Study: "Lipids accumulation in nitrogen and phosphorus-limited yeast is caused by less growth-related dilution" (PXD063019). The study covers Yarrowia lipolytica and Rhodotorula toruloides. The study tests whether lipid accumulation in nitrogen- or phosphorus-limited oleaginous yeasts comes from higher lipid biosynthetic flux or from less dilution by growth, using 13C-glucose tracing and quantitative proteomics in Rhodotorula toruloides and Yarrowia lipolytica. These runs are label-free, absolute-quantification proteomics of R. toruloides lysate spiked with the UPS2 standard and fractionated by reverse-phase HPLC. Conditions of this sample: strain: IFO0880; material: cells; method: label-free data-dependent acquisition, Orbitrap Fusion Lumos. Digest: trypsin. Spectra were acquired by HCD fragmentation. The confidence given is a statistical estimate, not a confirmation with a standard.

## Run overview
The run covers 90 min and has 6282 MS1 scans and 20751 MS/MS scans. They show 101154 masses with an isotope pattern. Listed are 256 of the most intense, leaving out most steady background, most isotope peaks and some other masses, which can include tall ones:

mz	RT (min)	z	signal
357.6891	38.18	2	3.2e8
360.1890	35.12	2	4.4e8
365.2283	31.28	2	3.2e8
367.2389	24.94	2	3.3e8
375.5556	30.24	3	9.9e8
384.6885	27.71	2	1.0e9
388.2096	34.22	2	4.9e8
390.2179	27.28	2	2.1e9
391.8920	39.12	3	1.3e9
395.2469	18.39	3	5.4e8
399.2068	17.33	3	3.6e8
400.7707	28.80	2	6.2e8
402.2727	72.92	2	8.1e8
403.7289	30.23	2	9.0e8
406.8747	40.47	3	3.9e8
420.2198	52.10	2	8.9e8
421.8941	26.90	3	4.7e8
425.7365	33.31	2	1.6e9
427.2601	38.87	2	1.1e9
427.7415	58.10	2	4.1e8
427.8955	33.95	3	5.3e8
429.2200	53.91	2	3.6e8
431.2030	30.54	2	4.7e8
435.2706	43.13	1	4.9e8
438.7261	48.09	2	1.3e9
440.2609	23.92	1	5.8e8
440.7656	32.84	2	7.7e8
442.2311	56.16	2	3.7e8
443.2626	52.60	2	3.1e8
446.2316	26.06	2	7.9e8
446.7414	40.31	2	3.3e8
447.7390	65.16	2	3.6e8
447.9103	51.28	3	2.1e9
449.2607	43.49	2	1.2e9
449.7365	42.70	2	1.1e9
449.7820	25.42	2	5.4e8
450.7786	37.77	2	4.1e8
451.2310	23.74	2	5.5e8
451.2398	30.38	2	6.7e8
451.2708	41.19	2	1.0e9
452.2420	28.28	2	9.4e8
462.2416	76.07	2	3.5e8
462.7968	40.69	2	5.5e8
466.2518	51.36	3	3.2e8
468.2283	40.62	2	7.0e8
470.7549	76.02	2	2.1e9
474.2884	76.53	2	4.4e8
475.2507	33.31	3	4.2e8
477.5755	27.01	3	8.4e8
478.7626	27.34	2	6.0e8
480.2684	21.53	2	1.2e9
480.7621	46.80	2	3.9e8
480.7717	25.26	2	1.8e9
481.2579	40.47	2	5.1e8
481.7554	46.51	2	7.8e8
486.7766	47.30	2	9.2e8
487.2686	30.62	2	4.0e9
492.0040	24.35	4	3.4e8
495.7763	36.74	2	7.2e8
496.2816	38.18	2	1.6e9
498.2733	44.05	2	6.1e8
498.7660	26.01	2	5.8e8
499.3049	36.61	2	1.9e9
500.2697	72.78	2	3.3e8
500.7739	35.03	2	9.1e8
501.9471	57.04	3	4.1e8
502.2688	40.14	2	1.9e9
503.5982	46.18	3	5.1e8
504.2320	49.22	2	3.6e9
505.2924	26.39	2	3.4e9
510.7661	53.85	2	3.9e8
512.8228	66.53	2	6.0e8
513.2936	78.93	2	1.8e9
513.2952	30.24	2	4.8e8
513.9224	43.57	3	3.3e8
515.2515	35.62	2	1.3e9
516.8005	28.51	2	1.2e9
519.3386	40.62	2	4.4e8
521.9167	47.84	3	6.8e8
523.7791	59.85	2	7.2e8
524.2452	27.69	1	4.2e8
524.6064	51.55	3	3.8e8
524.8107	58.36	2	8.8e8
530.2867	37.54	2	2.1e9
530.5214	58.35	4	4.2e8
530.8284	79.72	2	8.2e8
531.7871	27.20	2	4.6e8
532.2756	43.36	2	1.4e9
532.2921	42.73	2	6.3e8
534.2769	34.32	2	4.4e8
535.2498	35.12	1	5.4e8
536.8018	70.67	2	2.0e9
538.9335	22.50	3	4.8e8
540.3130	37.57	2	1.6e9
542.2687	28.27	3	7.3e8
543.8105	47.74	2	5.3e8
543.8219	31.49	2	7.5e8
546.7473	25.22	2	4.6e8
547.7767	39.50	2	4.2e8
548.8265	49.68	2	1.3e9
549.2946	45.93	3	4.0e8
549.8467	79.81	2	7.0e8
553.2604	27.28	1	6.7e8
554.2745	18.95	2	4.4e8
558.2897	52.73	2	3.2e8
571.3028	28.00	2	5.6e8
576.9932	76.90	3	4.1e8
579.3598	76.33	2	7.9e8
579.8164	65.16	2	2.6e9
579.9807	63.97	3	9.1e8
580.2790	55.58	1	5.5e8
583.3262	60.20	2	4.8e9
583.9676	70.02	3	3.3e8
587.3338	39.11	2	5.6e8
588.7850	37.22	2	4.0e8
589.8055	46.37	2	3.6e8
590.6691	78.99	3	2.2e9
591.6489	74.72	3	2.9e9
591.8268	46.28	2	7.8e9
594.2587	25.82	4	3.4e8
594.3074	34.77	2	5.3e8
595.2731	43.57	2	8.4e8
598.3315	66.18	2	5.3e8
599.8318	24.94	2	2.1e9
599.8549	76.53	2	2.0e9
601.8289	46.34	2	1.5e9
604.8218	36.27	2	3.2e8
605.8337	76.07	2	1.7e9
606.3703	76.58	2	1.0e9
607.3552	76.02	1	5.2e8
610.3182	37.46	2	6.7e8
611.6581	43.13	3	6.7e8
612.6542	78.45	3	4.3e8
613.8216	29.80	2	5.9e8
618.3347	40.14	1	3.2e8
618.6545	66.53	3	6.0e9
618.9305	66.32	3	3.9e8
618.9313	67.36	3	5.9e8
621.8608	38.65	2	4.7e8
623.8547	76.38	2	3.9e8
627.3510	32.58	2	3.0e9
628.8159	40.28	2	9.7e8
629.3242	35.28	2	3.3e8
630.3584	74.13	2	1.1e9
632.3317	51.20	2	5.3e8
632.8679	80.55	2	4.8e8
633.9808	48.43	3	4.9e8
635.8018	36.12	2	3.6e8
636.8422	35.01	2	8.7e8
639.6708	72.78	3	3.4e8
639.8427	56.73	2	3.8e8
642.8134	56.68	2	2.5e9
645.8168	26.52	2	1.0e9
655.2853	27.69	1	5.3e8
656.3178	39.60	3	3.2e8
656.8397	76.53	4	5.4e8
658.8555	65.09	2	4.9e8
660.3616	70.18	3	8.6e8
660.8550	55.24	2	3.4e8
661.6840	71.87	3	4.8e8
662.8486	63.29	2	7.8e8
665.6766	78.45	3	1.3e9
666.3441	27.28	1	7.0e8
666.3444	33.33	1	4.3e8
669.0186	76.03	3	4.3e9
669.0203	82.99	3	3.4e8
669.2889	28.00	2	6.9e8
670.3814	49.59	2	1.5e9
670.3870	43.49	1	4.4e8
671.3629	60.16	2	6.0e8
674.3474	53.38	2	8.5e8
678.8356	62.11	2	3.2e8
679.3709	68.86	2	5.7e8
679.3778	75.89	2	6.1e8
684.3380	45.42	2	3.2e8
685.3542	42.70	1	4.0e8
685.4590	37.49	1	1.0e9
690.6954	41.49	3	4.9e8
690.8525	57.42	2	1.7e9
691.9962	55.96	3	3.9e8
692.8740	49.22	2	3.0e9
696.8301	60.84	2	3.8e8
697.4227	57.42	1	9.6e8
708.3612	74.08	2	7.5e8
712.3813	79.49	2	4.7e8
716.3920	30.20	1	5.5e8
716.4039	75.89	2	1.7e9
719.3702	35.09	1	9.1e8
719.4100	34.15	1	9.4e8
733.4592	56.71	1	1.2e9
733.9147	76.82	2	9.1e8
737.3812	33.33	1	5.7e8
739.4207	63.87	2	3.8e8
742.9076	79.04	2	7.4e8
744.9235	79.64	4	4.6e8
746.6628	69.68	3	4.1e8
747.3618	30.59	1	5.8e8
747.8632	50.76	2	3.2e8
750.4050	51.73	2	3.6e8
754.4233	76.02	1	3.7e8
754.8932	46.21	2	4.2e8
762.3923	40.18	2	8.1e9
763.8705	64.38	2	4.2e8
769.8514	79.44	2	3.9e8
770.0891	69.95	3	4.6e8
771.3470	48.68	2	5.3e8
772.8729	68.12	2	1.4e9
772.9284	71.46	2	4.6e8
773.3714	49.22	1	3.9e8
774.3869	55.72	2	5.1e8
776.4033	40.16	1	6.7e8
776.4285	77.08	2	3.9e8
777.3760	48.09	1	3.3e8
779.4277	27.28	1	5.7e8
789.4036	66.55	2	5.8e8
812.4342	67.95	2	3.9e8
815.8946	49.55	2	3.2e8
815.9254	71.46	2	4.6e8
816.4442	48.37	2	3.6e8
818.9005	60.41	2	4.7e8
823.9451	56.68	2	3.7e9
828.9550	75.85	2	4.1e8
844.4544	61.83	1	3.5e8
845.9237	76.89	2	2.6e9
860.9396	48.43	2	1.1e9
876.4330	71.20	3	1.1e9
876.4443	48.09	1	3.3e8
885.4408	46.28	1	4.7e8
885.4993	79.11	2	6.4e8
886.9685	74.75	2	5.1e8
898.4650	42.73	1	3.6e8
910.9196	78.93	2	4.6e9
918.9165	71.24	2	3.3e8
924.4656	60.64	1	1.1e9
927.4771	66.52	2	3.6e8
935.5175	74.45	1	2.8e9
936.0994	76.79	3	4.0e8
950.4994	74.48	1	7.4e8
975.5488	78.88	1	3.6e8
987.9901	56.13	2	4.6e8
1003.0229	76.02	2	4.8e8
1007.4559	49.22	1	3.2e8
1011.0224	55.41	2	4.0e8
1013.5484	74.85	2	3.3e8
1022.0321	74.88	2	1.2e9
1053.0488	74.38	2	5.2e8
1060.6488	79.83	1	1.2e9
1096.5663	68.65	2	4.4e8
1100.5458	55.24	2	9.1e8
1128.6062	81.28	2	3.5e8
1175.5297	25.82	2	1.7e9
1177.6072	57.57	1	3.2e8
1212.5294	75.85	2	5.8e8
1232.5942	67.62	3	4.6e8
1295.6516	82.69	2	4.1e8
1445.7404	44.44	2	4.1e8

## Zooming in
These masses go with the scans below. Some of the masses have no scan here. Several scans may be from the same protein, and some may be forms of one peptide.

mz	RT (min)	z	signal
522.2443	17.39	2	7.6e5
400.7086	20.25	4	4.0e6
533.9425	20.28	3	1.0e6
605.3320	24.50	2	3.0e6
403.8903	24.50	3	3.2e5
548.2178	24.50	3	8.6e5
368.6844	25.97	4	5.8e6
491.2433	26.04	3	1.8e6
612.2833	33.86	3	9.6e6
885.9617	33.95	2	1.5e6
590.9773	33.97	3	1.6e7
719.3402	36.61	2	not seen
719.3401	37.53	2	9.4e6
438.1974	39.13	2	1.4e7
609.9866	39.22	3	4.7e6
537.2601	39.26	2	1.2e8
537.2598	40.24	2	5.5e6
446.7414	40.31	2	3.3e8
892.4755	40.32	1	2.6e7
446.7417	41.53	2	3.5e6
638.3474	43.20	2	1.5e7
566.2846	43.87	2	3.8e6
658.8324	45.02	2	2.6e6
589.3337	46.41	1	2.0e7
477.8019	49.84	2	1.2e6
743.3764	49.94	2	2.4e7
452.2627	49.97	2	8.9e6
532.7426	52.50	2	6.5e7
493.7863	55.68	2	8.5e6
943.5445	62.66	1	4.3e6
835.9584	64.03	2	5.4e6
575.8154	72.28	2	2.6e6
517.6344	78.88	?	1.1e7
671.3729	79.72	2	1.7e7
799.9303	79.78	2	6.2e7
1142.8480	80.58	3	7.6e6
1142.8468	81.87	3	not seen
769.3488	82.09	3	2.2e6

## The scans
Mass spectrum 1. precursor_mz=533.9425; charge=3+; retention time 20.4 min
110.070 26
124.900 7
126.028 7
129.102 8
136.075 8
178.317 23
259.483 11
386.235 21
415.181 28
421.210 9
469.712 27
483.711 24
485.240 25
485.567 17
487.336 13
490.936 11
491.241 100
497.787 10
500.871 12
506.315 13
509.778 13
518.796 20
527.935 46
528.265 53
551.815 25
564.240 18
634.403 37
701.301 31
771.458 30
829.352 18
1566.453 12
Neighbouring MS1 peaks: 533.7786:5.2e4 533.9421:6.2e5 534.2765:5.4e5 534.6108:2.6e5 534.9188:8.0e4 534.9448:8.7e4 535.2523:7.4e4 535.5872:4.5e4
Assigned peaks:
- 487.336: y4
- 634.403: y5
- 771.458: y6
- 386.235: y6²⁺
- 518.796: y8²⁺
- 564.240: b4
- 701.301: b5
- 829.352: b6
- 415.181: b6²⁺
- 483.711: b7²⁺
- 129.102: y1-H2O
- 527.935: p-H2O³⁺
- 528.265: p-NH3³⁺
- 110.070: immonium H
- 136.075: immonium Y
Top hit: ERYDHQHFALRK
Probability: 90%

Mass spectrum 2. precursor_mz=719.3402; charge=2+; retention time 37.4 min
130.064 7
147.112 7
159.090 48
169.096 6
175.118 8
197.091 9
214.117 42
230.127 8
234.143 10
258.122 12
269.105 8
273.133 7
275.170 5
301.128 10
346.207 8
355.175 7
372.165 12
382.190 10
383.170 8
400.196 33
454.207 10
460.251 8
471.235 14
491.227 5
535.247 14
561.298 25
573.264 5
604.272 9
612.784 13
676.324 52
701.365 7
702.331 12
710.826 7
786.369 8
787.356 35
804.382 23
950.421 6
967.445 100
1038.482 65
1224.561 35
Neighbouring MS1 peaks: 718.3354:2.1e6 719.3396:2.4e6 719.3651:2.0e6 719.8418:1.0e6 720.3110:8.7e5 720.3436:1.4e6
Assigned peaks:
- 147.112: y1
- 275.170: y2
- 346.207: y3
- 460.251: y4
- 561.298: y5
- 676.324: y6
- 804.382: y7
- 967.445: y8
- 1038.482: y9
- 1224.561: y10
- 612.784: y10²⁺
- 214.117: b2
- 400.196: b3
- 471.235: b4
- 786.369: y7-H2O
- 787.356: y7-NH3
- 950.421: y8-NH3
- 604.272: y10-NH3²⁺
- 197.091: b2-NH3
- 382.190: b3-H2O
- 383.170: b3-NH3
- 454.207: b4-NH3
- 710.826: p-NH3²⁺
- 230.127: WA-CO internal
- 258.122: WA internal
- 273.133: NW-CO internal
- 301.128: NW internal
- 372.165: NWA internal
- 159.090: immonium W
Top hit: VNWAYQN[Deamidated]TNAQK
Probability: 98%

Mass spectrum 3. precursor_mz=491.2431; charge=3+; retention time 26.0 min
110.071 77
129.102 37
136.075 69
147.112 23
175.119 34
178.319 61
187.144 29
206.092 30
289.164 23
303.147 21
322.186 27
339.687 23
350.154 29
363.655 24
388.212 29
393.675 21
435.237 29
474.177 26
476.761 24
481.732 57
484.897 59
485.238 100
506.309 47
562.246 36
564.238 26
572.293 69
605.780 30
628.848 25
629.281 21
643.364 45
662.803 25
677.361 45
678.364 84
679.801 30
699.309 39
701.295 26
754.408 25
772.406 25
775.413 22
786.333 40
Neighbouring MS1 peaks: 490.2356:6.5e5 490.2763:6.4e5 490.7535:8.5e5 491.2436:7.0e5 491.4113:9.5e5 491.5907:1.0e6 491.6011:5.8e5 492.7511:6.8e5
Against scan 1, this peptide measures about 128.10 Da lighter. Recurring here: that scan's b4 and b5. Moved by the same mass, divided by the ion's charge: that scan's y5 to 506.309 (y4 here), y6 to 643.364 (y5 here), y6²⁺ to 322.186 (y5²⁺ here).
Assigned peaks:
- 175.119: y1
- 506.309: y4
- 643.364: y5
- 322.186: y5²⁺
- 564.238: b4
- 701.295: b5
- 485.238: p-H2O³⁺
- 110.071: immonium H
- 136.075: immonium Y
Top hit: ERYDHQHFALR
Probability: 90%

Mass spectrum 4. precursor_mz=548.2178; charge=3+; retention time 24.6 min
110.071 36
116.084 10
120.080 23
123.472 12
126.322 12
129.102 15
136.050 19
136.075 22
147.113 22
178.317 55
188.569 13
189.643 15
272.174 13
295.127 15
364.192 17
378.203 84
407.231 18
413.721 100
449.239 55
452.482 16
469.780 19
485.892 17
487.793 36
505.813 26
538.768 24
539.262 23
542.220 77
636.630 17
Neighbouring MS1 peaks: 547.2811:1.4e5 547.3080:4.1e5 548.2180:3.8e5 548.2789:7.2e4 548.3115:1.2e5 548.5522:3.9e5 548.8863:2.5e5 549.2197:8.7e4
Assigned peaks: no ion series assigned
Top hit: unassigned

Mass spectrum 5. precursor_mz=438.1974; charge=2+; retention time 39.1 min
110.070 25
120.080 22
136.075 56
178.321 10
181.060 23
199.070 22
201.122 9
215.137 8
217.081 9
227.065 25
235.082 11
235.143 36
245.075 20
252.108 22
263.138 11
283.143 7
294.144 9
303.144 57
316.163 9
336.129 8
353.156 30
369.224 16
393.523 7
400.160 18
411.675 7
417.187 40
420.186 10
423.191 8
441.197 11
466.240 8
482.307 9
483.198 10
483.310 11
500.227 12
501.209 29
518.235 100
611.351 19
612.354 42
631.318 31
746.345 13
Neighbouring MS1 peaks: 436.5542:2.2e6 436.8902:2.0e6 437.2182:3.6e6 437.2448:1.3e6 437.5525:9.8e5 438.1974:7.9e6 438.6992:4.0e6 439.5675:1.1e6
Assigned peaks:
- 303.144: y2
- 417.187: y3
- 518.235: y4
- 631.318: y5
- 316.163: y5²⁺
- 746.345: y6
- 245.075: b2
- 400.160: y3-NH3
- 500.227: y4-H2O
- 501.209: y4-NH3
- 227.065: b2-H2O
- 441.197: b4-H2O
- 217.081: a2
- 215.137: LT internal
- 252.108: NH internal
- 353.156: TNH internal
- 466.240: LTNH internal
- 110.070: immonium H
- 120.080: immonium F
Top hit: EDLTNHF
Probability: 99%

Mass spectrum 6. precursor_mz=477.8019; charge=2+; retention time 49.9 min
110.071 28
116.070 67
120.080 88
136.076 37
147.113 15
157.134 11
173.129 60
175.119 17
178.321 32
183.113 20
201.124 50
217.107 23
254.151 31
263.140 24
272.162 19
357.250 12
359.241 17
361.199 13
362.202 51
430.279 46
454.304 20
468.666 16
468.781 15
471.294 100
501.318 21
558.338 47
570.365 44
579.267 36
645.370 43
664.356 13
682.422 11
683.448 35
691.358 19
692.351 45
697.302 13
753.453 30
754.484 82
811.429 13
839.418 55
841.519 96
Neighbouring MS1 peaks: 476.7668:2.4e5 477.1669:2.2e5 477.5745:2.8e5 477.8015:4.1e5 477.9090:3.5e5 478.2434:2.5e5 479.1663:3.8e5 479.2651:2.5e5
Assigned peaks:
- 147.113: y1
- 471.294: y4
- 570.365: y5
- 683.448: y6
- 754.484: y7
- 841.519: y8
- 201.124: b2
- 272.162: b3
- 183.113: b2-H2O
- 254.151: b3-H2O
- 173.129: a2
Top hit: ISALVPQVK
Probability: 98%

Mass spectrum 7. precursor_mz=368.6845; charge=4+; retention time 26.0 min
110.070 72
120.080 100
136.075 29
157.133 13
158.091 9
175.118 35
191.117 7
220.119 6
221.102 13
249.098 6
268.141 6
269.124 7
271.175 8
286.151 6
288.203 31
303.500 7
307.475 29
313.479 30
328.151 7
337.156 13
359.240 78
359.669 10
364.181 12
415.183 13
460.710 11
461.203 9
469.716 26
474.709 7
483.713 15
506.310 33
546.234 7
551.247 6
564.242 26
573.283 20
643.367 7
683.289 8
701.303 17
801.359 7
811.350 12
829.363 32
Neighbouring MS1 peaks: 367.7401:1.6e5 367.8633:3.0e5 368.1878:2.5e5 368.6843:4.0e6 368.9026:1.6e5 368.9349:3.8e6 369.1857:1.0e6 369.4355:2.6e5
Same neutral mass as scan 3, in a different charge state and at about the same time. Recurring here: scan 3's b4, b5, y1, y4 and y5.
Assigned peaks:
- 175.118: y1
- 288.203: y2
- 359.240: y3
- 506.310: y4
- 643.367: y5
- 303.500: y7³⁺
- 286.151: b2
- 564.242: b4
- 701.303: b5
- 829.363: b6
- 415.183: b6²⁺
- 483.713: b7²⁺
- 158.091: y1-NH3
- 271.175: y2-NH3
- 268.141: b2-H2O
- 269.124: b2-NH3
- 546.234: b4-H2O
- 683.289: b5-H2O
- 811.350: b6-H2O
- 474.709: b7-H2O²⁺
- 801.359: a6
- 364.181: p-H2O⁴⁺
- 110.070: immonium H
- 120.080: immonium F
- 136.075: immonium Y
Top hit: ERYDHQHFALR
Probability: 99%

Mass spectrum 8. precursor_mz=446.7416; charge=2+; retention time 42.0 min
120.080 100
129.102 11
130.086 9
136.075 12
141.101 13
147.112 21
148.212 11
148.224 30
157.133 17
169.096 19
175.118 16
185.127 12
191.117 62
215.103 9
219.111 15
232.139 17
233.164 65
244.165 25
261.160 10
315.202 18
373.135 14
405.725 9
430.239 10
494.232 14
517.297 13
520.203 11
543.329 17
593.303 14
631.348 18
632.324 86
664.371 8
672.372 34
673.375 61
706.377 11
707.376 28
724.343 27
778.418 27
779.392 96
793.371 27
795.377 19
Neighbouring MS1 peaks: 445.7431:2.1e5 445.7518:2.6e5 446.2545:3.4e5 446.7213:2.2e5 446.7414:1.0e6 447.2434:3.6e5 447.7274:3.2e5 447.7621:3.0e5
Assigned peaks:
- 147.112: y1
- 517.297: y4
- 632.324: y5
- 779.392: y6
- 261.160: b2
- 129.102: y1-H2O
- 130.086: y1-NH3
- 233.164: a2
- 373.135: DQE internal
- 520.203: FDQE internal
- 120.080: immonium F
Top hit: IFDQEIK
Probability: 90%

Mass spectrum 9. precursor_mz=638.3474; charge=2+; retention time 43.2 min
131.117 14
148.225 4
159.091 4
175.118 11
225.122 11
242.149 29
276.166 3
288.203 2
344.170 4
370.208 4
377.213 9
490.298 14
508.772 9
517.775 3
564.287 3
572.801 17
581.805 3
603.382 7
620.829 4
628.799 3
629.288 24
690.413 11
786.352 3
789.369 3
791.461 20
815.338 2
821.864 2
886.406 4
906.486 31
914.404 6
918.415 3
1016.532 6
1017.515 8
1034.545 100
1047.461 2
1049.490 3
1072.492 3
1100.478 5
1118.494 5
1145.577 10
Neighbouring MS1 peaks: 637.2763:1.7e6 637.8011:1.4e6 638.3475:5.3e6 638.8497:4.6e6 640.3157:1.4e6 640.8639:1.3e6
Assigned peaks:
- 175.118: y1
- 276.166: y2
- 377.213: y3
- 490.298: y4
- 603.382: y5
- 690.413: y6
- 791.461: y7
- 906.486: y8
- 1034.545: y9
- 517.775: y9²⁺
- 581.805: y10²⁺
- 242.149: b2
- 370.208: b3
- 1016.532: y9-H2O
- 1017.515: y9-NH3
- 508.772: y9-H2O²⁺
- 1145.577: y10-NH3
- 572.801: y10-H2O²⁺
- 225.122: b2-NH3
Top hit: LQQDTSILTTR
Probability: 99%

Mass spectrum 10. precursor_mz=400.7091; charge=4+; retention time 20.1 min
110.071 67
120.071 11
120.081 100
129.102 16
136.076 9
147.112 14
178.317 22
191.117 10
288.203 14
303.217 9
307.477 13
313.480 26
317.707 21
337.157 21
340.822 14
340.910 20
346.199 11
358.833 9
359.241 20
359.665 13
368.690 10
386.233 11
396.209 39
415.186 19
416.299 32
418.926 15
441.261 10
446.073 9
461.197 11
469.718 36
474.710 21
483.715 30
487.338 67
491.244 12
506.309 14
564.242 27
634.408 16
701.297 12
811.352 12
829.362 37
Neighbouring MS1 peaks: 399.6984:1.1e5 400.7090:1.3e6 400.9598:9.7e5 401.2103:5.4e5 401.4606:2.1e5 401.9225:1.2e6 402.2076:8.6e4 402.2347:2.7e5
Same neutral mass as scan 1, in a different charge state and at about the same time. Recurring here: scan 1's b4, b5, b6, b6²⁺, b7²⁺, y4, y5 and y6²⁺.
Assigned peaks:
- 147.112: y1
- 303.217: y2
- 416.299: y3
- 487.338: y4
- 634.408: y5
- 317.707: y5²⁺
- 386.233: y6²⁺
- 346.199: y8³⁺
- 564.242: b4
- 701.297: b5
- 829.362: b6
- 415.186: b6²⁺
- 483.715: b7²⁺
- 129.102: y1-H2O
- 811.352: b6-H2O
- 474.710: b7-H2O²⁺
- 396.209: p-H2O⁴⁺
- 110.071: immonium H
- 120.081: immonium F
- 136.076: immonium Y
Top hit: ERYDHQHFALRK
Probability: 99%

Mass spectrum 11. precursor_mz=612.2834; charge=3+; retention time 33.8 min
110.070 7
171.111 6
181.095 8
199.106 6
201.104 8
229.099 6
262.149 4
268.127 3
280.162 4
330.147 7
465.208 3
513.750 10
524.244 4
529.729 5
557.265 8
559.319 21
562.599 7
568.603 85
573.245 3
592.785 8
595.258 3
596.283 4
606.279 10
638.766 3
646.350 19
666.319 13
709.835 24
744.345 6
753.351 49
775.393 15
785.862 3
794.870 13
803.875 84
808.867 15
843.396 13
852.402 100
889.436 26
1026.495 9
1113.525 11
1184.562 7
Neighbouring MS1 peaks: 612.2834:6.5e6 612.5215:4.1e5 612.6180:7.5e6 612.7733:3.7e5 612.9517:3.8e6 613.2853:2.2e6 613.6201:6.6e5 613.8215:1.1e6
Assigned peaks:
- 262.149: y2
- 559.319: y5
- 280.162: y5²⁺
- 646.350: y6
- 775.393: y7
- 889.436: y8
- 1026.495: y9
- 513.750: y9²⁺
- 1113.525: y10
- 557.265: y10²⁺
- 1184.562: y11
- 592.785: y11²⁺
- 666.319: y12²⁺
- 709.835: y13²⁺
- 753.351: y14²⁺
- 803.875: y15²⁺
- 852.402: y16²⁺
- 568.603: y16³⁺
- 229.099: b2
- 330.147: b3
- 638.766: b12²⁺
- 744.345: y14-H2O²⁺
- 794.870: y15-H2O²⁺
- 843.396: y16-H2O²⁺
- 201.104: a2
- 606.279: p-H2O³⁺
- 171.111: PT-CO internal
- 181.095: PT-H2O internal
- 199.106: PT internal
- 110.070: immonium H
Top hit: MPTSSFASHNESPTVSR
Probability: 99%

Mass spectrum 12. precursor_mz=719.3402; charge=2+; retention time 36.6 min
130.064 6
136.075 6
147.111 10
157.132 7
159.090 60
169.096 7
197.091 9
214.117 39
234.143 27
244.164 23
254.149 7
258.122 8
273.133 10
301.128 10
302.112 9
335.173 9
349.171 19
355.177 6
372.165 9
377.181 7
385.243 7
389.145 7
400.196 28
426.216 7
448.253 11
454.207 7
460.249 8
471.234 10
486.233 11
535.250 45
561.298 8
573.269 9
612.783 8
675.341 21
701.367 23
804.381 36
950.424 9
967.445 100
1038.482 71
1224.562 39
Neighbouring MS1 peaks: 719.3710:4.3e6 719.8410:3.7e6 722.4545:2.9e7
Same precursor as scan 2. A modification may sit on another residue here, which would move the fragments between the two sites. Shared peaks include that scan's y1, y4, y5, y7, y8, y9, y10 and y10²⁺.
Assigned peaks:
- 147.111: y1
- 460.249: y4
- 561.298: y5
- 675.341: y6
- 804.381: y7
- 967.445: y8
- 1038.482: y9
- 1224.562: y10
- 612.783: y10²⁺
- 214.117: b2
- 400.196: b3
- 471.234: b4
- 950.424: y8-NH3
- 197.091: b2-NH3
- 454.207: b4-NH3
- 258.122: WA internal
- 273.133: NW-CO internal
- 301.128: NW internal
- 372.165: NWA internal
- 136.075: immonium Y
- 159.090: immonium W
Top hit: VNWAYQ[Deamidated]NTNAQK
Probability: 95%

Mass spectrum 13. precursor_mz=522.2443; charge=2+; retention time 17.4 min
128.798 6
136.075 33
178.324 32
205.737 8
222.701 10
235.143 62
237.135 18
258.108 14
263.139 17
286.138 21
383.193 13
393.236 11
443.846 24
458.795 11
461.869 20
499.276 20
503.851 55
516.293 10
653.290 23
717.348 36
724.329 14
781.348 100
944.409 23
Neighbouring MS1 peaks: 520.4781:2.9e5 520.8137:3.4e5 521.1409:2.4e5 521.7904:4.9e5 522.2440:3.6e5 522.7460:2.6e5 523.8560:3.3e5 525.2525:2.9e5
Assigned peaks:
- 653.290: y5
- 724.329: y6
- 781.348: y7
- 944.409: y8
- 263.139: b2
- 717.348: y7-CH4SO
- 235.143: a2
- 136.075: immonium Y
Top hit: VYGATEM[Oxidation]TR
Probability: 99%

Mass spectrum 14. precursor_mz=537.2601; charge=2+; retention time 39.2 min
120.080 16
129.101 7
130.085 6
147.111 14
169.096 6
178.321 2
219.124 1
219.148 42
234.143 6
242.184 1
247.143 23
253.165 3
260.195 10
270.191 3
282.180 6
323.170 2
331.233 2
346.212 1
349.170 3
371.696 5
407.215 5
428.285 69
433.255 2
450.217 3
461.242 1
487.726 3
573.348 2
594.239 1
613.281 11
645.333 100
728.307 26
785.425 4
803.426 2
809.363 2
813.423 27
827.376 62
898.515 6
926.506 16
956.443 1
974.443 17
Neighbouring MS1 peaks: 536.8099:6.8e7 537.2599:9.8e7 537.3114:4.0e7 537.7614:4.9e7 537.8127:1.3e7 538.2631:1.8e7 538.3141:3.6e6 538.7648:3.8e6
Assigned peaks:
- 147.111: y1
- 234.143: y2
- 349.170: y3
- 450.217: y4
- 613.281: y5
- 728.307: y6
- 827.376: y7
- 974.443: y8
- 487.726: y8²⁺
- 247.143: b2
- 346.212: b3
- 461.242: b4
- 129.101: y1-H2O
- 130.085: y1-NH3
- 809.363: y7-H2O
- 956.443: y8-H2O
- 219.148: a2
- 120.080: immonium F
Top hit: VFVDYTDSK
Probability: 99%

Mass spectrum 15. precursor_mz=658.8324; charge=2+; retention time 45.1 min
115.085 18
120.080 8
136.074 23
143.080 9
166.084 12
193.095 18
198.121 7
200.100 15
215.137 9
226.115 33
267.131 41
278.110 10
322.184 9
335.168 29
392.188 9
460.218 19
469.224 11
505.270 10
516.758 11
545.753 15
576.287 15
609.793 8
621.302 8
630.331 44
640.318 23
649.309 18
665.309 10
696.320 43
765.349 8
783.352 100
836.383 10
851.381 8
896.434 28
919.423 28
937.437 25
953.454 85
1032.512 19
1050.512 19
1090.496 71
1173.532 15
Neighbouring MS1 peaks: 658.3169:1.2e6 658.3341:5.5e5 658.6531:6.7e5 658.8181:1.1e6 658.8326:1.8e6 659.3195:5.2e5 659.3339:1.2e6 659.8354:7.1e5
Assigned peaks:
- 166.084: y1
- 267.131: y2
- 621.302: b5
- 765.349: b7
- 836.383: b8
- 937.437: b9
- 469.224: b9²⁺
- 1050.512: b10
- 576.287: b11²⁺
- 919.423: b9-H2O
- 460.218: b9-H2O²⁺
- 1032.512: b10-H2O
- 516.758: b10-H2O²⁺
- 120.080: immonium F
Top hit: VHQQQGSATITF
Probability: 90%

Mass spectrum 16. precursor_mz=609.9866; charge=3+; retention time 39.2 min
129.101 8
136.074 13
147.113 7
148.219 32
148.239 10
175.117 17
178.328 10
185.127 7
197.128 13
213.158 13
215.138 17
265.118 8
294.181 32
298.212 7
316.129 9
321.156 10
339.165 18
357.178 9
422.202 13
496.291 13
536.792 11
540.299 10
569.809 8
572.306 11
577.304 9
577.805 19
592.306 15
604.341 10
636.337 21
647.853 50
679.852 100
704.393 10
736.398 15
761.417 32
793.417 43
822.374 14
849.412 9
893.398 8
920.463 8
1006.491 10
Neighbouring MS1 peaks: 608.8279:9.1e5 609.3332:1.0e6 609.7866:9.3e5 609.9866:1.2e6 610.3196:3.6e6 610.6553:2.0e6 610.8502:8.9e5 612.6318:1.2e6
Assigned peaks:
- 175.117: y1
- 536.792: y9²⁺
- 572.306: y10²⁺
- 636.337: y11²⁺
- 679.852: y12²⁺
- 736.398: y13²⁺
- 793.417: y14²⁺
- 357.178: b3
- 604.341: y11-CH4SO²⁺
- 647.853: y12-CH4SO²⁺
- 704.393: y13-CH4SO²⁺
- 761.417: y14-CH4SO²⁺
- 339.165: b3-H2O
- 215.138: a2
Top hit: ELNISQANRPVNM[Oxidation]VAR
Probability: 90%

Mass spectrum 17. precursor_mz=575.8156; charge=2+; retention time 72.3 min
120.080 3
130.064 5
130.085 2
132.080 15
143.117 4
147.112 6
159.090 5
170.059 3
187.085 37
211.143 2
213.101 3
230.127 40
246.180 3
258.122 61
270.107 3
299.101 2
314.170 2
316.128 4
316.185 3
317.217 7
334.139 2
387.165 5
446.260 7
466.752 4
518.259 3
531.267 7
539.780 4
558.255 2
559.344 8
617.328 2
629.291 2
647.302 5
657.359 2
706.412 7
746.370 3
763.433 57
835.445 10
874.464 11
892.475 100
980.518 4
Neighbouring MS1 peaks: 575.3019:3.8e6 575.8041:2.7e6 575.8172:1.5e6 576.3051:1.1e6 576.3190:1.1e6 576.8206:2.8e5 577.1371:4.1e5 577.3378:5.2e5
Assigned peaks:
- 316.185: y3
- 657.359: y6
- 980.518: y9
- 835.445: b8
- 466.752: b9²⁺
- 143.117: a2
- 120.080: immonium F
Top hit: GISVHPPFPLS
Probability: 50%
Not ruled out: another sequence or form, 50%

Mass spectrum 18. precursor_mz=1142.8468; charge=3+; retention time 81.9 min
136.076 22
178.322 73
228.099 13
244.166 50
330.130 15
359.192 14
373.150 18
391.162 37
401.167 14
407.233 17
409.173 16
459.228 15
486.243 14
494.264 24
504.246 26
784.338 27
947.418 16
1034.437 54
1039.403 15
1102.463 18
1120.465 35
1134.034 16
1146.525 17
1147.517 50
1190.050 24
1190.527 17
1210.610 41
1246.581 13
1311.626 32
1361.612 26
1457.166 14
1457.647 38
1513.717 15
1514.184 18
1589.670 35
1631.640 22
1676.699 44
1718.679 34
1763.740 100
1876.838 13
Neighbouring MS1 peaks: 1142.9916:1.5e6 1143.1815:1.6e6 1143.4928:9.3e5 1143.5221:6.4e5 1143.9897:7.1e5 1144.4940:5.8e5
Assigned peaks:
- 1210.610: y10
- 1311.626: y11
- 1146.525: y20²⁺
- 1190.050: y21²⁺
- 1457.166: y25²⁺
- 1513.717: y26²⁺
- 330.130: b3
- 401.167: b4
- 136.076: immonium Y
Top hit: VDDALYELESPMHDGNQNSTPEYTLSMIEK
Probability: 60%
Not ruled out: another sequence or form, 40%

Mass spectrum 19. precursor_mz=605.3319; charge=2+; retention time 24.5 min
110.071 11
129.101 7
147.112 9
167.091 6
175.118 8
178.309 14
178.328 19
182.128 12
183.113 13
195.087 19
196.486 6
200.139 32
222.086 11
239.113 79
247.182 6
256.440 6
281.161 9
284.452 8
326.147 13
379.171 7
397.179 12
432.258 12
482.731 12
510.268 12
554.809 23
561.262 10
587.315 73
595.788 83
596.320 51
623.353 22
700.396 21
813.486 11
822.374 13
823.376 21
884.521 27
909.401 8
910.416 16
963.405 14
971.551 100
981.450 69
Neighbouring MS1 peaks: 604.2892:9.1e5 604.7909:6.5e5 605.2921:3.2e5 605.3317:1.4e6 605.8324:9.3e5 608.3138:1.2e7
Assigned peaks:
- 147.112: y1
- 587.315: y5
- 700.396: y6
- 813.486: y7
- 884.521: y8
- 971.551: y9
- 554.809: y10²⁺
- 239.113: b2
- 326.147: b3
- 397.179: b4
- 510.268: b5
- 623.353: b6
- 129.101: y1-H2O
- 379.171: b4-H2O
- 596.320: p-H2O²⁺
- 110.071: immonium H
Top hit: THSALLPSQQK
Probability: 99%

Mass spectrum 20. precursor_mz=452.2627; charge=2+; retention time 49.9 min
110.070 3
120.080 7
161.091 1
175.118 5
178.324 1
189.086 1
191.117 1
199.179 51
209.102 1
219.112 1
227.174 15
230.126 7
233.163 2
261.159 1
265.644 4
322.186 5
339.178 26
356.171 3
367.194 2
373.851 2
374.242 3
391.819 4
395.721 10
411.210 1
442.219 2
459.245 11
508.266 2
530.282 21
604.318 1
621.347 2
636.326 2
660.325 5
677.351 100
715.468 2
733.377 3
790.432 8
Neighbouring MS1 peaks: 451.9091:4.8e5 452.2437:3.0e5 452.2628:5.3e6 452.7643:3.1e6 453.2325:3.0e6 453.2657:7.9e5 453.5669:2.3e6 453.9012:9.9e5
Assigned peaks:
- 175.118: y1
- 322.186: y2
- 459.245: y3
- 530.282: y4
- 265.644: y4²⁺
- 677.351: y5
- 339.178: y5²⁺
- 790.432: y6
- 395.721: y6²⁺
- 227.174: b2
- 374.242: b3
- 442.219: y3-NH3
- 660.325: y5-NH3
- 199.179: a2
- 191.117: FA-CO internal
- 209.102: AH internal
- 219.112: FA internal
- 233.163: IF-CO internal
- 261.159: IF internal
- 356.171: FAH internal
- 110.070: immonium H
- 120.080: immonium F
Top hit: LIFAHFR
Probability: 99%

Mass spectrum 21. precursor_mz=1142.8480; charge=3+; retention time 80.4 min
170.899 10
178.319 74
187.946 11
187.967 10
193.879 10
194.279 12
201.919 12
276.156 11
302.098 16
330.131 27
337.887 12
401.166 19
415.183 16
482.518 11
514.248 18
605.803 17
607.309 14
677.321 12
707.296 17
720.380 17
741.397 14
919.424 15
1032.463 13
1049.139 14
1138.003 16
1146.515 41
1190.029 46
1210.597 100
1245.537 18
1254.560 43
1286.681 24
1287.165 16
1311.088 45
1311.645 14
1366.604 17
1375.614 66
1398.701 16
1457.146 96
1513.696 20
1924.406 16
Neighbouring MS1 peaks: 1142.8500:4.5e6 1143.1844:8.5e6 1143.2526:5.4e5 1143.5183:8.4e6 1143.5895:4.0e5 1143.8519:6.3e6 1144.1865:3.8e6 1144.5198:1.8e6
Assigned peaks:
- 276.156: y2
- 607.309: y5
- 1210.597: y10
- 605.803: y10²⁺
- 1311.645: y11
- 1398.701: y12
- 1032.463: y18²⁺
- 1146.515: y20²⁺
- 1190.029: y21²⁺
- 1254.560: y22²⁺
- 1311.088: y23²⁺
- 1375.614: y24²⁺
- 1457.146: y25²⁺
- 1513.696: y26²⁺
- 330.131: b3
- 401.166: b4
- 514.248: b5
- 677.321: b6
- 919.424: b8
- 1138.003: y20-NH3²⁺
- 1245.537: y22-H2O²⁺
- 1366.604: y24-H2O²⁺
- 302.098: DDA internal
- 415.183: DDAL internal
Top hit: VDDALYELESPMHDGNQNSTPEYTLSMIEK
Probability: 90%

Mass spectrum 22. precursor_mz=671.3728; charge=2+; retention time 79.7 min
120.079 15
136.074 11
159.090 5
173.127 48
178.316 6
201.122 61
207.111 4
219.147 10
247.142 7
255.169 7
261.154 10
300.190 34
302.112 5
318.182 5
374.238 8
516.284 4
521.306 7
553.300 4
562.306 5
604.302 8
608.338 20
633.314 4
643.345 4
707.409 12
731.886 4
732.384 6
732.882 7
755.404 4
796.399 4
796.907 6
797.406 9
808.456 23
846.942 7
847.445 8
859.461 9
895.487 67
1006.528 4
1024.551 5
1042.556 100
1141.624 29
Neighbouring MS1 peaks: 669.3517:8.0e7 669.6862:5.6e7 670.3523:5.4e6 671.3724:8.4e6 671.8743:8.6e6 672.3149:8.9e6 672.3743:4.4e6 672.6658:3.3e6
Assigned peaks:
- 261.154: y3
- 374.238: y4
- 521.306: y5
- 608.338: y6
- 707.409: y7
- 808.456: y8
- 895.487: y9
- 1042.556: y10
- 1141.624: y11
- 201.122: b2
- 300.190: b3
- 1024.551: y10-H2O
- 562.306: y11-H2O²⁺
- 516.284: b5-H2O
- 173.127: a2
- 219.147: VF-CO internal
- 247.142: VF internal
- 318.182: FIG internal
- 120.079: immonium F
Top hit: SLVFSTVSFIGGK
Probability: 99%

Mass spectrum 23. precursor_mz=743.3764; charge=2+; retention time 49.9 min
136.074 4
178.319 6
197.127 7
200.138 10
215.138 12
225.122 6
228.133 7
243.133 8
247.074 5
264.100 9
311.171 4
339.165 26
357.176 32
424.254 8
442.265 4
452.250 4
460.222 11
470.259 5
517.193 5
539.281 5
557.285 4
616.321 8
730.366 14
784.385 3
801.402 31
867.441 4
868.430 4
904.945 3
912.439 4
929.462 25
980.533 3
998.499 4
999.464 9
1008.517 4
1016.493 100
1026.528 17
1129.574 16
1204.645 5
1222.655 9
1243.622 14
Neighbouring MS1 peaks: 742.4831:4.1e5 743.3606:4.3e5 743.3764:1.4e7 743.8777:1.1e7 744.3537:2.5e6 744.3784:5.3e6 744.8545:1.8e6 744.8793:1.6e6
Assigned peaks:
- 264.100: y2
- 460.222: y4
- 616.321: y5
- 730.366: y6
- 801.402: y7
- 929.462: y8
- 1016.493: y9
- 1129.574: y10
- 1243.622: y11
- 243.133: b2
- 357.176: b3
- 470.259: b4
- 557.285: b5
- 1026.528: b9
- 1222.655: b11
- 247.074: y2-NH3
- 784.385: y7-NH3
- 912.439: y8-NH3
- 999.464: y9-NH3
- 225.122: b2-H2O
- 339.165: b3-H2O
- 452.250: b4-H2O
- 539.281: b5-H2O
- 1008.517: b9-H2O
- 1204.645: b11-H2O
- 215.138: a2
- 442.265: a4
- 197.127: PV internal
- 200.138: LN-CO internal
- 228.133: LN internal
- 311.171: PVN internal
Top hit: ELNISQANRPVNM
Probability: 99%

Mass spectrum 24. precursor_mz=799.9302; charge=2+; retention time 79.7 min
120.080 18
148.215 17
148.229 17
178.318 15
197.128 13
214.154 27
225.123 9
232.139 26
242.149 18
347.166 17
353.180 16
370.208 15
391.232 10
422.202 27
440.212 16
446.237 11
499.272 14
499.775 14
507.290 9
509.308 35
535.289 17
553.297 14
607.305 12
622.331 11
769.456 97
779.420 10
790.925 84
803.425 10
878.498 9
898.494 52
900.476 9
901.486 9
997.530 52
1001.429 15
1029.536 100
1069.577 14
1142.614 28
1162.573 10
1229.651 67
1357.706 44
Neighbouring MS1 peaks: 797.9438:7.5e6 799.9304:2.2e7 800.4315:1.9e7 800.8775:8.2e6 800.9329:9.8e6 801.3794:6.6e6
Assigned peaks:
- 232.139: y2
- 347.166: y3
- 446.237: y4
- 769.456: y7
- 898.494: y8
- 1029.536: y9
- 1142.614: y10
- 1229.651: y11
- 1357.706: y12
- 242.149: b2
- 370.208: b3
- 225.123: b2-NH3
- 353.180: b3-NH3
- 440.212: b4-NH3
- 553.297: b5-NH3
- 214.154: a2
- 790.925: p-H2O²⁺
Top hit: QLQSLMEPLLVDGR
Probability: 99%

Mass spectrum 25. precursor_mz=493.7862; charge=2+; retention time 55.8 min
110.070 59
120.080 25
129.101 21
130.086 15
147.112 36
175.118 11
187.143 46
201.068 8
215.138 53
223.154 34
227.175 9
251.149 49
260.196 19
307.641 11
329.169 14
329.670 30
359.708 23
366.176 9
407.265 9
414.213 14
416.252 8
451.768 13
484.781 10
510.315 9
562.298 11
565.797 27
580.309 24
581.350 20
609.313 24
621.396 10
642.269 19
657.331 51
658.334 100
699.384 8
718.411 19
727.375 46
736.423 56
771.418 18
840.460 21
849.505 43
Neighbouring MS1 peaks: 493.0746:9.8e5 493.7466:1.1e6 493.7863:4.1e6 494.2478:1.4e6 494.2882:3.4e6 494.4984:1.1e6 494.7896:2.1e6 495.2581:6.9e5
Assigned peaks:
- 147.112: y1
- 260.196: y2
- 407.265: y3
- 621.396: y5
- 736.423: y6
- 849.505: y7
- 251.149: b2
- 366.176: b3
- 580.309: b5
- 727.375: b6
- 840.460: b7
- 129.101: y1-H2O
- 130.086: y1-NH3
- 718.411: y6-H2O
- 359.708: y6-H2O²⁺
- 416.252: y7-H2O²⁺
- 562.298: b5-H2O
- 223.154: a2
- 699.384: a6
- 484.781: p-H2O²⁺
- 187.143: TL-CO internal
- 215.138: TL internal
- 110.070: immonium H
- 120.080: immonium F
Top hit: HLDTLFLK
Probability: 99%
Another precursor seems to contribute: IHYC[Nethylmaleimide]ISC[Nethylmaleimide]AIHAHVVR [z=4] - y1 175.118, b3 414.213, y4 510.315, y5 581.350, b4 642.269

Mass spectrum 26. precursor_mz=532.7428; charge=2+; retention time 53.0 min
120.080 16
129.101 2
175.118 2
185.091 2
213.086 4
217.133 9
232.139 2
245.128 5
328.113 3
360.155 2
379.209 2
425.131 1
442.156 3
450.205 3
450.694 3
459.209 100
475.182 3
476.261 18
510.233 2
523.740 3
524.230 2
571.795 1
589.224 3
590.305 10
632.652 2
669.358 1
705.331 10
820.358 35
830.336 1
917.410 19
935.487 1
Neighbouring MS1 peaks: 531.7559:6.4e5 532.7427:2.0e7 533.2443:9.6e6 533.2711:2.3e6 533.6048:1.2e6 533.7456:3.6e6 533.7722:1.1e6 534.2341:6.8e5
Assigned peaks:
- 175.118: y1
- 232.139: y2
- 379.209: y3
- 476.261: y4
- 590.305: y5
- 705.331: y6
- 820.358: y7
- 917.410: y8
- 459.209: y8²⁺
- 245.128: b2
- 360.155: b3
- 475.182: b4
- 589.224: b5
- 450.205: y8-H2O²⁺
- 450.694: y8-NH3²⁺
- 217.133: a2
- 523.740: p-H2O²⁺
- 524.230: p-NH3²⁺
- 185.091: PD-CO internal
- 213.086: PD internal
- 328.113: PDD internal
- 442.156: PDDN internal
- 120.080: immonium F
Top hit: FPDDNPFGR
Probability: 99%

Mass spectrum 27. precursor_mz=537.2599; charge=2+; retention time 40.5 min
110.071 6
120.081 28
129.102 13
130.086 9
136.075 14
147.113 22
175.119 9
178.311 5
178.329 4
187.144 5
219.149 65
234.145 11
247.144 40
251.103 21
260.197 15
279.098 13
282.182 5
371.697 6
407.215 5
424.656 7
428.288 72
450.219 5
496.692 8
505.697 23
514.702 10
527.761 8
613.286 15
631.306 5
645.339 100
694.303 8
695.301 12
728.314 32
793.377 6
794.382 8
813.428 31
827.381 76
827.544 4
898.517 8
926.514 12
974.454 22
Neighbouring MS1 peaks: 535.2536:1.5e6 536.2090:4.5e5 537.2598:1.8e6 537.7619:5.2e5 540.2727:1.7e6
Same precursor as scan 14. Recurring here: that scan's b2, y1, y2, y4, y5, y6, y7 and y8.
Assigned peaks:
- 147.113: y1
- 234.145: y2
- 450.219: y4
- 613.286: y5
- 728.314: y6
- 827.381: y7
- 974.454: y8
- 247.144: b2
- 129.102: y1-H2O
- 130.086: y1-NH3
- 219.149: a2
- 251.103: DY-CO internal
- 279.098: DY internal
- 120.081: immonium F
- 136.075: immonium Y
Top hit: VFVDYTDSK
Probability: 99%

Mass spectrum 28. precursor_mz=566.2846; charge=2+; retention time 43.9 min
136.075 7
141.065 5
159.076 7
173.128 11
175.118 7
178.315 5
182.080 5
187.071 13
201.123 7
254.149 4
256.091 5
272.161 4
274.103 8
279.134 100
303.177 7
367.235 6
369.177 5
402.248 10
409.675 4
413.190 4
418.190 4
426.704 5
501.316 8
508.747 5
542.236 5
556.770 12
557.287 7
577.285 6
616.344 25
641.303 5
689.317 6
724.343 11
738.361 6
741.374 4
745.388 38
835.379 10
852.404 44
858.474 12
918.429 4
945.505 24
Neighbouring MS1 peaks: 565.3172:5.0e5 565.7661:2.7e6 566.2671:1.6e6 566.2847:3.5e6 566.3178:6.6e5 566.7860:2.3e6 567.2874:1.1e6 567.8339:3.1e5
Assigned peaks:
- 175.118: y1
- 303.177: y2
- 402.248: y3
- 501.316: y4
- 616.344: y5
- 745.388: y6
- 858.474: y7
- 945.505: y8
- 187.071: b2
- 274.103: b3
- 256.091: b3-H2O
- 369.177: b4-H2O
- 159.076: a2
- 557.287: p-H2O²⁺
Top hit: GESLEDVVQR
Probability: 99%

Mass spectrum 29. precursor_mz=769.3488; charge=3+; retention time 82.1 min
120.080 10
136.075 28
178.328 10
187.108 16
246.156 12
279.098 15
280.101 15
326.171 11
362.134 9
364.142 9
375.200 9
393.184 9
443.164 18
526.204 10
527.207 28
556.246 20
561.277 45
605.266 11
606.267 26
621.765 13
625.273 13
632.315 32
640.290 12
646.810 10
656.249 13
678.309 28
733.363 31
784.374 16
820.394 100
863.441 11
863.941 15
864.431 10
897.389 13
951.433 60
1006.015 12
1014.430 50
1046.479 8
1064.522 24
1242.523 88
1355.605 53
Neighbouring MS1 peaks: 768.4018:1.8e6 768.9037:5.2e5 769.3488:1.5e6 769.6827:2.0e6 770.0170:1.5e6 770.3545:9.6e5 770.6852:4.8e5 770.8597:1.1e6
Assigned peaks:
- 246.156: y2
- 375.200: y3
- 561.277: y4
- 632.315: y5
- 733.363: y6
- 820.394: y7
- 951.433: y8
- 1064.522: y9
- 646.810: y11²⁺
- 1046.479: y17²⁺
- 625.273: b5
- 1014.430: b8
- 556.246: b9²⁺
- 1242.523: b10
- 621.765: b10²⁺
- 1355.605: b11
- 678.309: b11²⁺
- 187.108: a2
- 136.075: immonium Y
Top hit: DVSWHPYEPMLMSTAWEAR
Probability: 99%

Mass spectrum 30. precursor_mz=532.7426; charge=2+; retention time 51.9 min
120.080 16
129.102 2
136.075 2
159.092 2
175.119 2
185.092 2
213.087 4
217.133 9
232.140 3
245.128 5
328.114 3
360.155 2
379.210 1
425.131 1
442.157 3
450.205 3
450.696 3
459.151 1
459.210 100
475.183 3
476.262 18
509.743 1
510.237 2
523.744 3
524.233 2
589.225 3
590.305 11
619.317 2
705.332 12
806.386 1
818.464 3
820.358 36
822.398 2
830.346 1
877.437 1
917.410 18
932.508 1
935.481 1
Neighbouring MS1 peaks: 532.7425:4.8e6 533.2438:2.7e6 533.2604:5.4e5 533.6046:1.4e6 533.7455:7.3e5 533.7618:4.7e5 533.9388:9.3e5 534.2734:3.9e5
Same precursor as scan 26. Recurring here: scan 26's y2, y3, y4, y5, y6, y7, y8 and y8²⁺.
Assigned peaks:
- 175.119: y1
- 232.140: y2
- 379.210: y3
- 476.262: y4
- 590.305: y5
- 705.332: y6
- 820.358: y7
- 917.410: y8
- 459.210: y8²⁺
- 245.128: b2
- 360.155: b3
- 475.183: b4
- 589.225: b5
- 450.205: y8-H2O²⁺
- 450.696: y8-NH3²⁺
- 217.133: a2
- 523.744: p-H2O²⁺
- 524.233: p-NH3²⁺
- 185.092: PD-CO internal
- 213.087: PD internal
- 328.114: PDD internal
- 442.157: PDDN internal
- 120.080: immonium F
Top hit: FPDDNPFGR
Probability: 99%

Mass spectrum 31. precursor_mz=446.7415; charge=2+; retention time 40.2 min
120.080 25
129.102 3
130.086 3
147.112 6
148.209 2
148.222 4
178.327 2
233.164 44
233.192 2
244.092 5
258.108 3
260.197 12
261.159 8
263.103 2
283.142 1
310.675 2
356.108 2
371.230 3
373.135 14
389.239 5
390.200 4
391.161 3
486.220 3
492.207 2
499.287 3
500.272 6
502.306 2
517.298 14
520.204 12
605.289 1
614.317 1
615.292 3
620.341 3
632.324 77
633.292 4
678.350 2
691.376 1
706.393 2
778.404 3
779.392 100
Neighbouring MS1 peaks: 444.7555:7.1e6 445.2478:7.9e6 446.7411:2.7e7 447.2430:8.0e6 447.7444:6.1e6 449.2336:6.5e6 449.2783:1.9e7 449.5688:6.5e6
Same precursor as scan 8, but 2 min earlier. Shared peaks include that scan's b2, y1, y4, y5 and y6.
Assigned peaks:
- 147.112: y1
- 260.197: y2
- 389.239: y3
- 517.298: y4
- 632.324: y5
- 779.392: y6
- 390.200: y6²⁺
- 261.159: b2
- 633.292: b5
- 129.102: y1-H2O
- 130.086: y1-NH3
- 371.230: y3-H2O
- 499.287: y4-H2O
- 500.272: y4-NH3
- 614.317: y5-H2O
- 615.292: y5-NH3
- 233.164: a2
- 605.289: a5
- 244.092: DQ internal
- 258.108: QE internal
- 263.103: FD internal
- 373.135: DQE internal
- 391.161: FDQ internal
- 486.220: DQEI internal
- 520.204: FDQE internal
- 120.080: immonium F
Top hit: IFDQEIK
Probability: 99%

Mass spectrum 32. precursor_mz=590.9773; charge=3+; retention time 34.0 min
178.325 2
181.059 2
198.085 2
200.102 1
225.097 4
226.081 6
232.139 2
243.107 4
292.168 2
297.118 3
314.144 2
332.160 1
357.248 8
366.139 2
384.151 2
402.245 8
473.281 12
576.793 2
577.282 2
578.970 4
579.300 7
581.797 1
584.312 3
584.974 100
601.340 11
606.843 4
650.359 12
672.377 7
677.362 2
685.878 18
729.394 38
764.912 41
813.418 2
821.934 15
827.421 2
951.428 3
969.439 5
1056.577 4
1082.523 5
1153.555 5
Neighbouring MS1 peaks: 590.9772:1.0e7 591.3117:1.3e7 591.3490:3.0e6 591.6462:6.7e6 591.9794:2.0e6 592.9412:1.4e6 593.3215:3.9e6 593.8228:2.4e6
Assigned peaks:
- 232.139: y2
- 402.245: y4
- 473.281: y5
- 601.340: y6
- 672.377: y7
- 1056.577: y11
- 606.843: y12²⁺
- 650.359: y13²⁺
- 685.878: y14²⁺
- 729.394: y15²⁺
- 764.912: y16²⁺
- 821.934: y17²⁺
- 243.107: b2
- 314.144: b3
- 584.312: y6-NH3
- 677.362: y14-NH3²⁺
- 813.418: y17-NH3²⁺
- 225.097: b2-H2O
- 226.081: b2-NH3
- 297.118: b3-NH3
- 384.151: b4-NH3
- 969.439: b10-NH3
- 1082.523: b11-NH3
- 1153.555: b12-NH3
- 576.793: b12-H2O²⁺
- 577.282: b12-NH3²⁺
- 584.974: p-H2O³⁺
- 200.102: AQ internal
Top hit: QNASASRPSSLAQAGLGR
Probability: 99%

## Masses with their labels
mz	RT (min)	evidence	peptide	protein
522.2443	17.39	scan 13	VYGATEM[Oxidation]TR	BY PROTMAP: gi|472583341|gb|EMS20984.1| ribonuclease III [Rhodosporidium toruloides NP11] gi|647401870|emb|CDR48225.1| RHTO0S16e03950g1_1 [Rhodosporidium toruloides] (A0A0K3C9D9)
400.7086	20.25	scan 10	ERYDHQHFALRK	BY PROTMAP: gi|630343015|ref|XP_007860808.1| ANTH-domain-containing protein [Gloeophyllum trabeum ATCC 11539] gi|521730305|gb|EPQ60388.1| ANTH-domain-containing protein [Gloeophyllum trabeum ATCC 1... (A0A0K3CEC7)
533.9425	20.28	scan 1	ERYDHQHFALRK	BY PROTMAP: gi|630343015|ref|XP_007860808.1| ANTH-domain-containing protein [Gloeophyllum trabeum ATCC 11539] gi|521730305|gb|EPQ60388.1| ANTH-domain-containing protein [Gloeophyllum trabeum ATCC 1... (A0A0K3CEC7)
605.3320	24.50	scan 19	THSALLPSQQK	Dolichyl-diphosphooligosaccharide--protein glycosyltransferase subunit 1 (A0A0K3CAT3)
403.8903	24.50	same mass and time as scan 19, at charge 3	THSALLPSQQK	Dolichyl-diphosphooligosaccharide--protein glycosyltransferase subunit 1 (A0A0K3CAT3)
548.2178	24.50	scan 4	unlabelled	-
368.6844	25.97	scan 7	ERYDHQHFALR	BY PROTMAP: gi|630343015|ref|XP_007860808.1| ANTH-domain-containing protein [Gloeophyllum trabeum ATCC 11539] gi|521730305|gb|EPQ60388.1| ANTH-domain-containing protein [Gloeophyllum trabeum ATCC 1... (A0A0K3CEC7)
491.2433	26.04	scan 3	ERYDHQHFALR	BY PROTMAP: gi|630343015|ref|XP_007860808.1| ANTH-domain-containing protein [Gloeophyllum trabeum ATCC 11539] gi|521730305|gb|EPQ60388.1| ANTH-domain-containing protein [Gloeophyllum trabeum ATCC 1... (A0A0K3CEC7)
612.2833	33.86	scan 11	MPTSSFASHNESPTVSR	BY PROTMAP: gi|472583341|gb|EMS20984.1| ribonuclease III [Rhodosporidium toruloides NP11] gi|647401870|emb|CDR48225.1| RHTO0S16e03950g1_1 [Rhodosporidium toruloides] (A0A0K3C9D9)
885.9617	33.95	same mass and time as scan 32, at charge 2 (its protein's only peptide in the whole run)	QNASASRPSSLAQAGLGR	BY PROTMAP: gi|342319036|gb|EGU10988.1| Proteophosphoglycan ppg4 [Rhodotorula glutinis ATCC 204091] (A0A0K3CQA3) (rests on one peptide)
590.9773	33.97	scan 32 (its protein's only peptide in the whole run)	QNASASRPSSLAQAGLGR	BY PROTMAP: gi|342319036|gb|EGU10988.1| Proteophosphoglycan ppg4 [Rhodotorula glutinis ATCC 204091] (A0A0K3CQA3) (rests on one peptide)
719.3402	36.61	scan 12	VNWAYQ[Deamidated]NTNAQK	BY PROTMAP: gi|472581238|gb|EMS18982.1| polyadenylate-binding protein [Rhodosporidium toruloides NP11] gi|647399965|emb|CDR44981.1| RHTO0S10e03862g1_1 [Rhodosporidium toruloides] (A0A0K3CFW4)
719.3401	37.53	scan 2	VNWAYQN[Deamidated]TNAQK	BY PROTMAP: gi|472581238|gb|EMS18982.1| polyadenylate-binding protein [Rhodosporidium toruloides NP11] gi|647399965|emb|CDR44981.1| RHTO0S10e03862g1_1 [Rhodosporidium toruloides] (A0A0K3CFW4)
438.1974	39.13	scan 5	EDLTNHF	BY PROTMAP: gi|472581238|gb|EMS18982.1| polyadenylate-binding protein [Rhodosporidium toruloides NP11] gi|647399965|emb|CDR44981.1| RHTO0S10e03862g1_1 [Rhodosporidium toruloides] (A0A0K3CFW4)
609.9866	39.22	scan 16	ELNISQANRPVNM[Oxidation]VAR	28 kDa ribonucleo protein (A0A0K3CE30)
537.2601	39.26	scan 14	VFVDYTDSK	BY PROTMAP: gi|472581179|gb|EMS18928.1| signal sequence receptor alpha chain [Rhodosporidium toruloides NP11] gi|647402825|emb|CDR49026.1| RHTO0S22e01552g1_1 [Rhodosporidium toruloides] (A0A0K3CMZ9)
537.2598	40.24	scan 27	VFVDYTDSK	BY PROTMAP: gi|472581179|gb|EMS18928.1| signal sequence receptor alpha chain [Rhodosporidium toruloides NP11] gi|647402825|emb|CDR49026.1| RHTO0S22e01552g1_1 [Rhodosporidium toruloides] (A0A0K3CMZ9)
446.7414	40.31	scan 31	IFDQEIK	BY PROTMAP: gi|472581238|gb|EMS18982.1| polyadenylate-binding protein [Rhodosporidium toruloides NP11] gi|647399965|emb|CDR44981.1| RHTO0S10e03862g1_1 [Rhodosporidium toruloides] (A0A0K3CFW4)
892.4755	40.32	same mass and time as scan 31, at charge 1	IFDQEIK	BY PROTMAP: gi|472581238|gb|EMS18982.1| polyadenylate-binding protein [Rhodosporidium toruloides NP11] gi|647399965|emb|CDR44981.1| RHTO0S10e03862g1_1 [Rhodosporidium toruloides] (A0A0K3CFW4)
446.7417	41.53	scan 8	IFDQEIK	BY PROTMAP: gi|472581238|gb|EMS18982.1| polyadenylate-binding protein [Rhodosporidium toruloides NP11] gi|647399965|emb|CDR44981.1| RHTO0S10e03862g1_1 [Rhodosporidium toruloides] (A0A0K3CFW4)
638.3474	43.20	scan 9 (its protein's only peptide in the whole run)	LQQDTSILTTR	RHTO0S18e02520g1_1 (A0A061BEZ5) (rests on one peptide)
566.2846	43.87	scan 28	GESLEDVVQR	BY PROTMAP: gi|472582587|gb|EMS20265.1| WD repeat protein [Rhodosporidium toruloides NP11] gi|647399093|emb|CDR43533.1| RHTO0S08e02740g1_1 [Rhodosporidium toruloides] (A0A0K3CIB8)
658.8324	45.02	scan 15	VHQQQGSATITF	Dolichyl-diphosphooligosaccharide--protein glycosyltransferase subunit 1 (A0A0K3CAT3)
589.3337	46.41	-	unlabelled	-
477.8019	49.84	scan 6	ISALVPQVK	BY PROTMAP: gi|630343015|ref|XP_007860808.1| ANTH-domain-containing protein [Gloeophyllum trabeum ATCC 11539] gi|521730305|gb|EPQ60388.1| ANTH-domain-containing protein [Gloeophyllum trabeum ATCC 1... (A0A0K3CEC7)
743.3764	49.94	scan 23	ELNISQANRPVNM	28 kDa ribonucleo protein (A0A0K3CE30)
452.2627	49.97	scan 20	LIFAHFR	BY PROTMAP: gi|630343015|ref|XP_007860808.1| ANTH-domain-containing protein [Gloeophyllum trabeum ATCC 11539] gi|521730305|gb|EPQ60388.1| ANTH-domain-containing protein [Gloeophyllum trabeum ATCC 1... (A0A0K3CEC7)
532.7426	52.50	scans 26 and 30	FPDDNPFGR	BY PROTMAP: gi|472581179|gb|EMS18928.1| signal sequence receptor alpha chain [Rhodosporidium toruloides NP11] gi|647402825|emb|CDR49026.1| RHTO0S22e01552g1_1 [Rhodosporidium toruloides] (A0A0K3CMZ9)
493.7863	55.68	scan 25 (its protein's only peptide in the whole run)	HLDTLFLK	BY PROTMAP: gi|472586976|gb|EMS24475.1| GTPase inhibitor [Rhodosporidium toruloides NP11] gi|647394840|emb|CDR36074.1| RHTO0S01e13674g1_1 [Rhodosporidium toruloides] (A0A0K3CDP6) (rests on one peptide)
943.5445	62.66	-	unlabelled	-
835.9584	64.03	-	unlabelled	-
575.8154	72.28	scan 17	GISVHPPFPLS (only a guess)	Dolichyl-diphosphooligosaccharide--protein glycosyltransferase subunit 1 (A0A0K3CAT3), if the peptide is right
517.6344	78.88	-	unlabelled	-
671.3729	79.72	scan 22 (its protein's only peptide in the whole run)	SLVFSTVSFIGGK	RHTO0S02e15654g1_1 (A0A061AIV6) (rests on one peptide)
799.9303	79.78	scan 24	QLQSLMEPLLVDGR	28 kDa ribonucleo protein (A0A0K3CE30)
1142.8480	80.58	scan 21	VDDALYELESPMHDGNQNSTPEYTLSMIEK	BY PROTMAP: gi|630343015|ref|XP_007860808.1| ANTH-domain-containing protein [Gloeophyllum trabeum ATCC 11539] gi|521730305|gb|EPQ60388.1| ANTH-domain-containing protein [Gloeophyllum trabeum ATCC 1... (A0A0K3CEC7)
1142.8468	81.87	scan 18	VDDALYELESPMHDGNQNSTPEYTLSMIEK (uncertain)	BY PROTMAP: gi|630343015|ref|XP_007860808.1| ANTH-domain-containing protein [Gloeophyllum trabeum ATCC 11539] gi|521730305|gb|EPQ60388.1| ANTH-domain-containing protein [Gloeophyllum trabeum ATCC 1... (A0A0K3CEC7), if the peptide is right
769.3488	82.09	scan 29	DVSWHPYEPMLMSTAWEAR	BY PROTMAP: gi|472582587|gb|EMS20265.1| WD repeat protein [Rhodosporidium toruloides NP11] gi|647399093|emb|CDR43533.1| RHTO0S08e02740g1_1 [Rhodosporidium toruloides] (A0A0K3CIB8)

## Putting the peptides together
- Scans 1, 3, 6, 7, 10, 20 and 21: 5 peptides of BY PROTMAP: gi|630343015|ref|XP_007860808.1| ANTH-domain-containing protein [Gloeophyllum trabeum ATCC 11539] gi|521730305|gb|EPQ60388.1| ANTH-domain-containing protein [Gloeophyllum trabeum ATCC 1... (FGENESH: predicted gene_5.306, A0A0K3CEC7). These scans cover residues 201-207, 216-224, 255-266 and 676-705 of its 1073 residues. Scan 18 may belong here too.
- Scans 2, 5, 8, 12 and 31: 3 peptides of BY PROTMAP: gi|472581238|gb|EMS18982.1| polyadenylate-binding protein [Rhodosporidium toruloides NP11] gi|647399965|emb|CDR44981.1| RHTO0S10e03862g1_1 [Rhodosporidium toruloides] (FGENESH: predicted gene_6.245, A0A0K3CFW4). These scans cover residues 95-120 of its 406 residues.
- Scans 11 and 13: 2 peptides of BY PROTMAP: gi|472583341|gb|EMS20984.1| ribonuclease III [Rhodosporidium toruloides NP11] gi|647401870|emb|CDR48225.1| RHTO0S16e03950g1_1 [Rhodosporidium toruloides] (FGENESH: predicted gene_2.170, A0A0K3C9D9). These scans cover residues 47-63 and 427-435 of its 540 residues.
- Scans 14, 26, 27 and 30: 2 peptides of BY PROTMAP: gi|472581179|gb|EMS18928.1| signal sequence receptor alpha chain [Rhodosporidium toruloides NP11] gi|647402825|emb|CDR49026.1| RHTO0S22e01552g1_1 [Rhodosporidium toruloides] (FGENESH: predicted gene_15.151, A0A0K3CMZ9). These scans cover residues 32-40 and 119-127 of its 253 residues.
- Scans 15 and 19: 2 peptides of Dolichyl-diphosphooligosaccharide--protein glycosyltransferase subunit 1 (FGENESH: predicted gene_3.69, A0A0K3CAT3). These scans cover residues 202-213 and 327-337 of its 515 residues. Scan 17 may belong here too.
- Scans 16, 23 and 24: 3 peptides of 28 kDa ribonucleo protein (FGENESH: predicted gene_5.186, A0A0K3CE30). These scans cover residues 131-160 of its 316 residues.
- Scans 28 and 29: 2 peptides of BY PROTMAP: gi|472582587|gb|EMS20265.1| WD repeat protein [Rhodosporidium toruloides NP11] gi|647399093|emb|CDR43533.1| RHTO0S08e02740g1_1 [Rhodosporidium toruloides] (FGENESH: predicted gene_5.367, A0A0K3CIB8). These scans cover residues 645-663 and 680-689 of its 696 residues.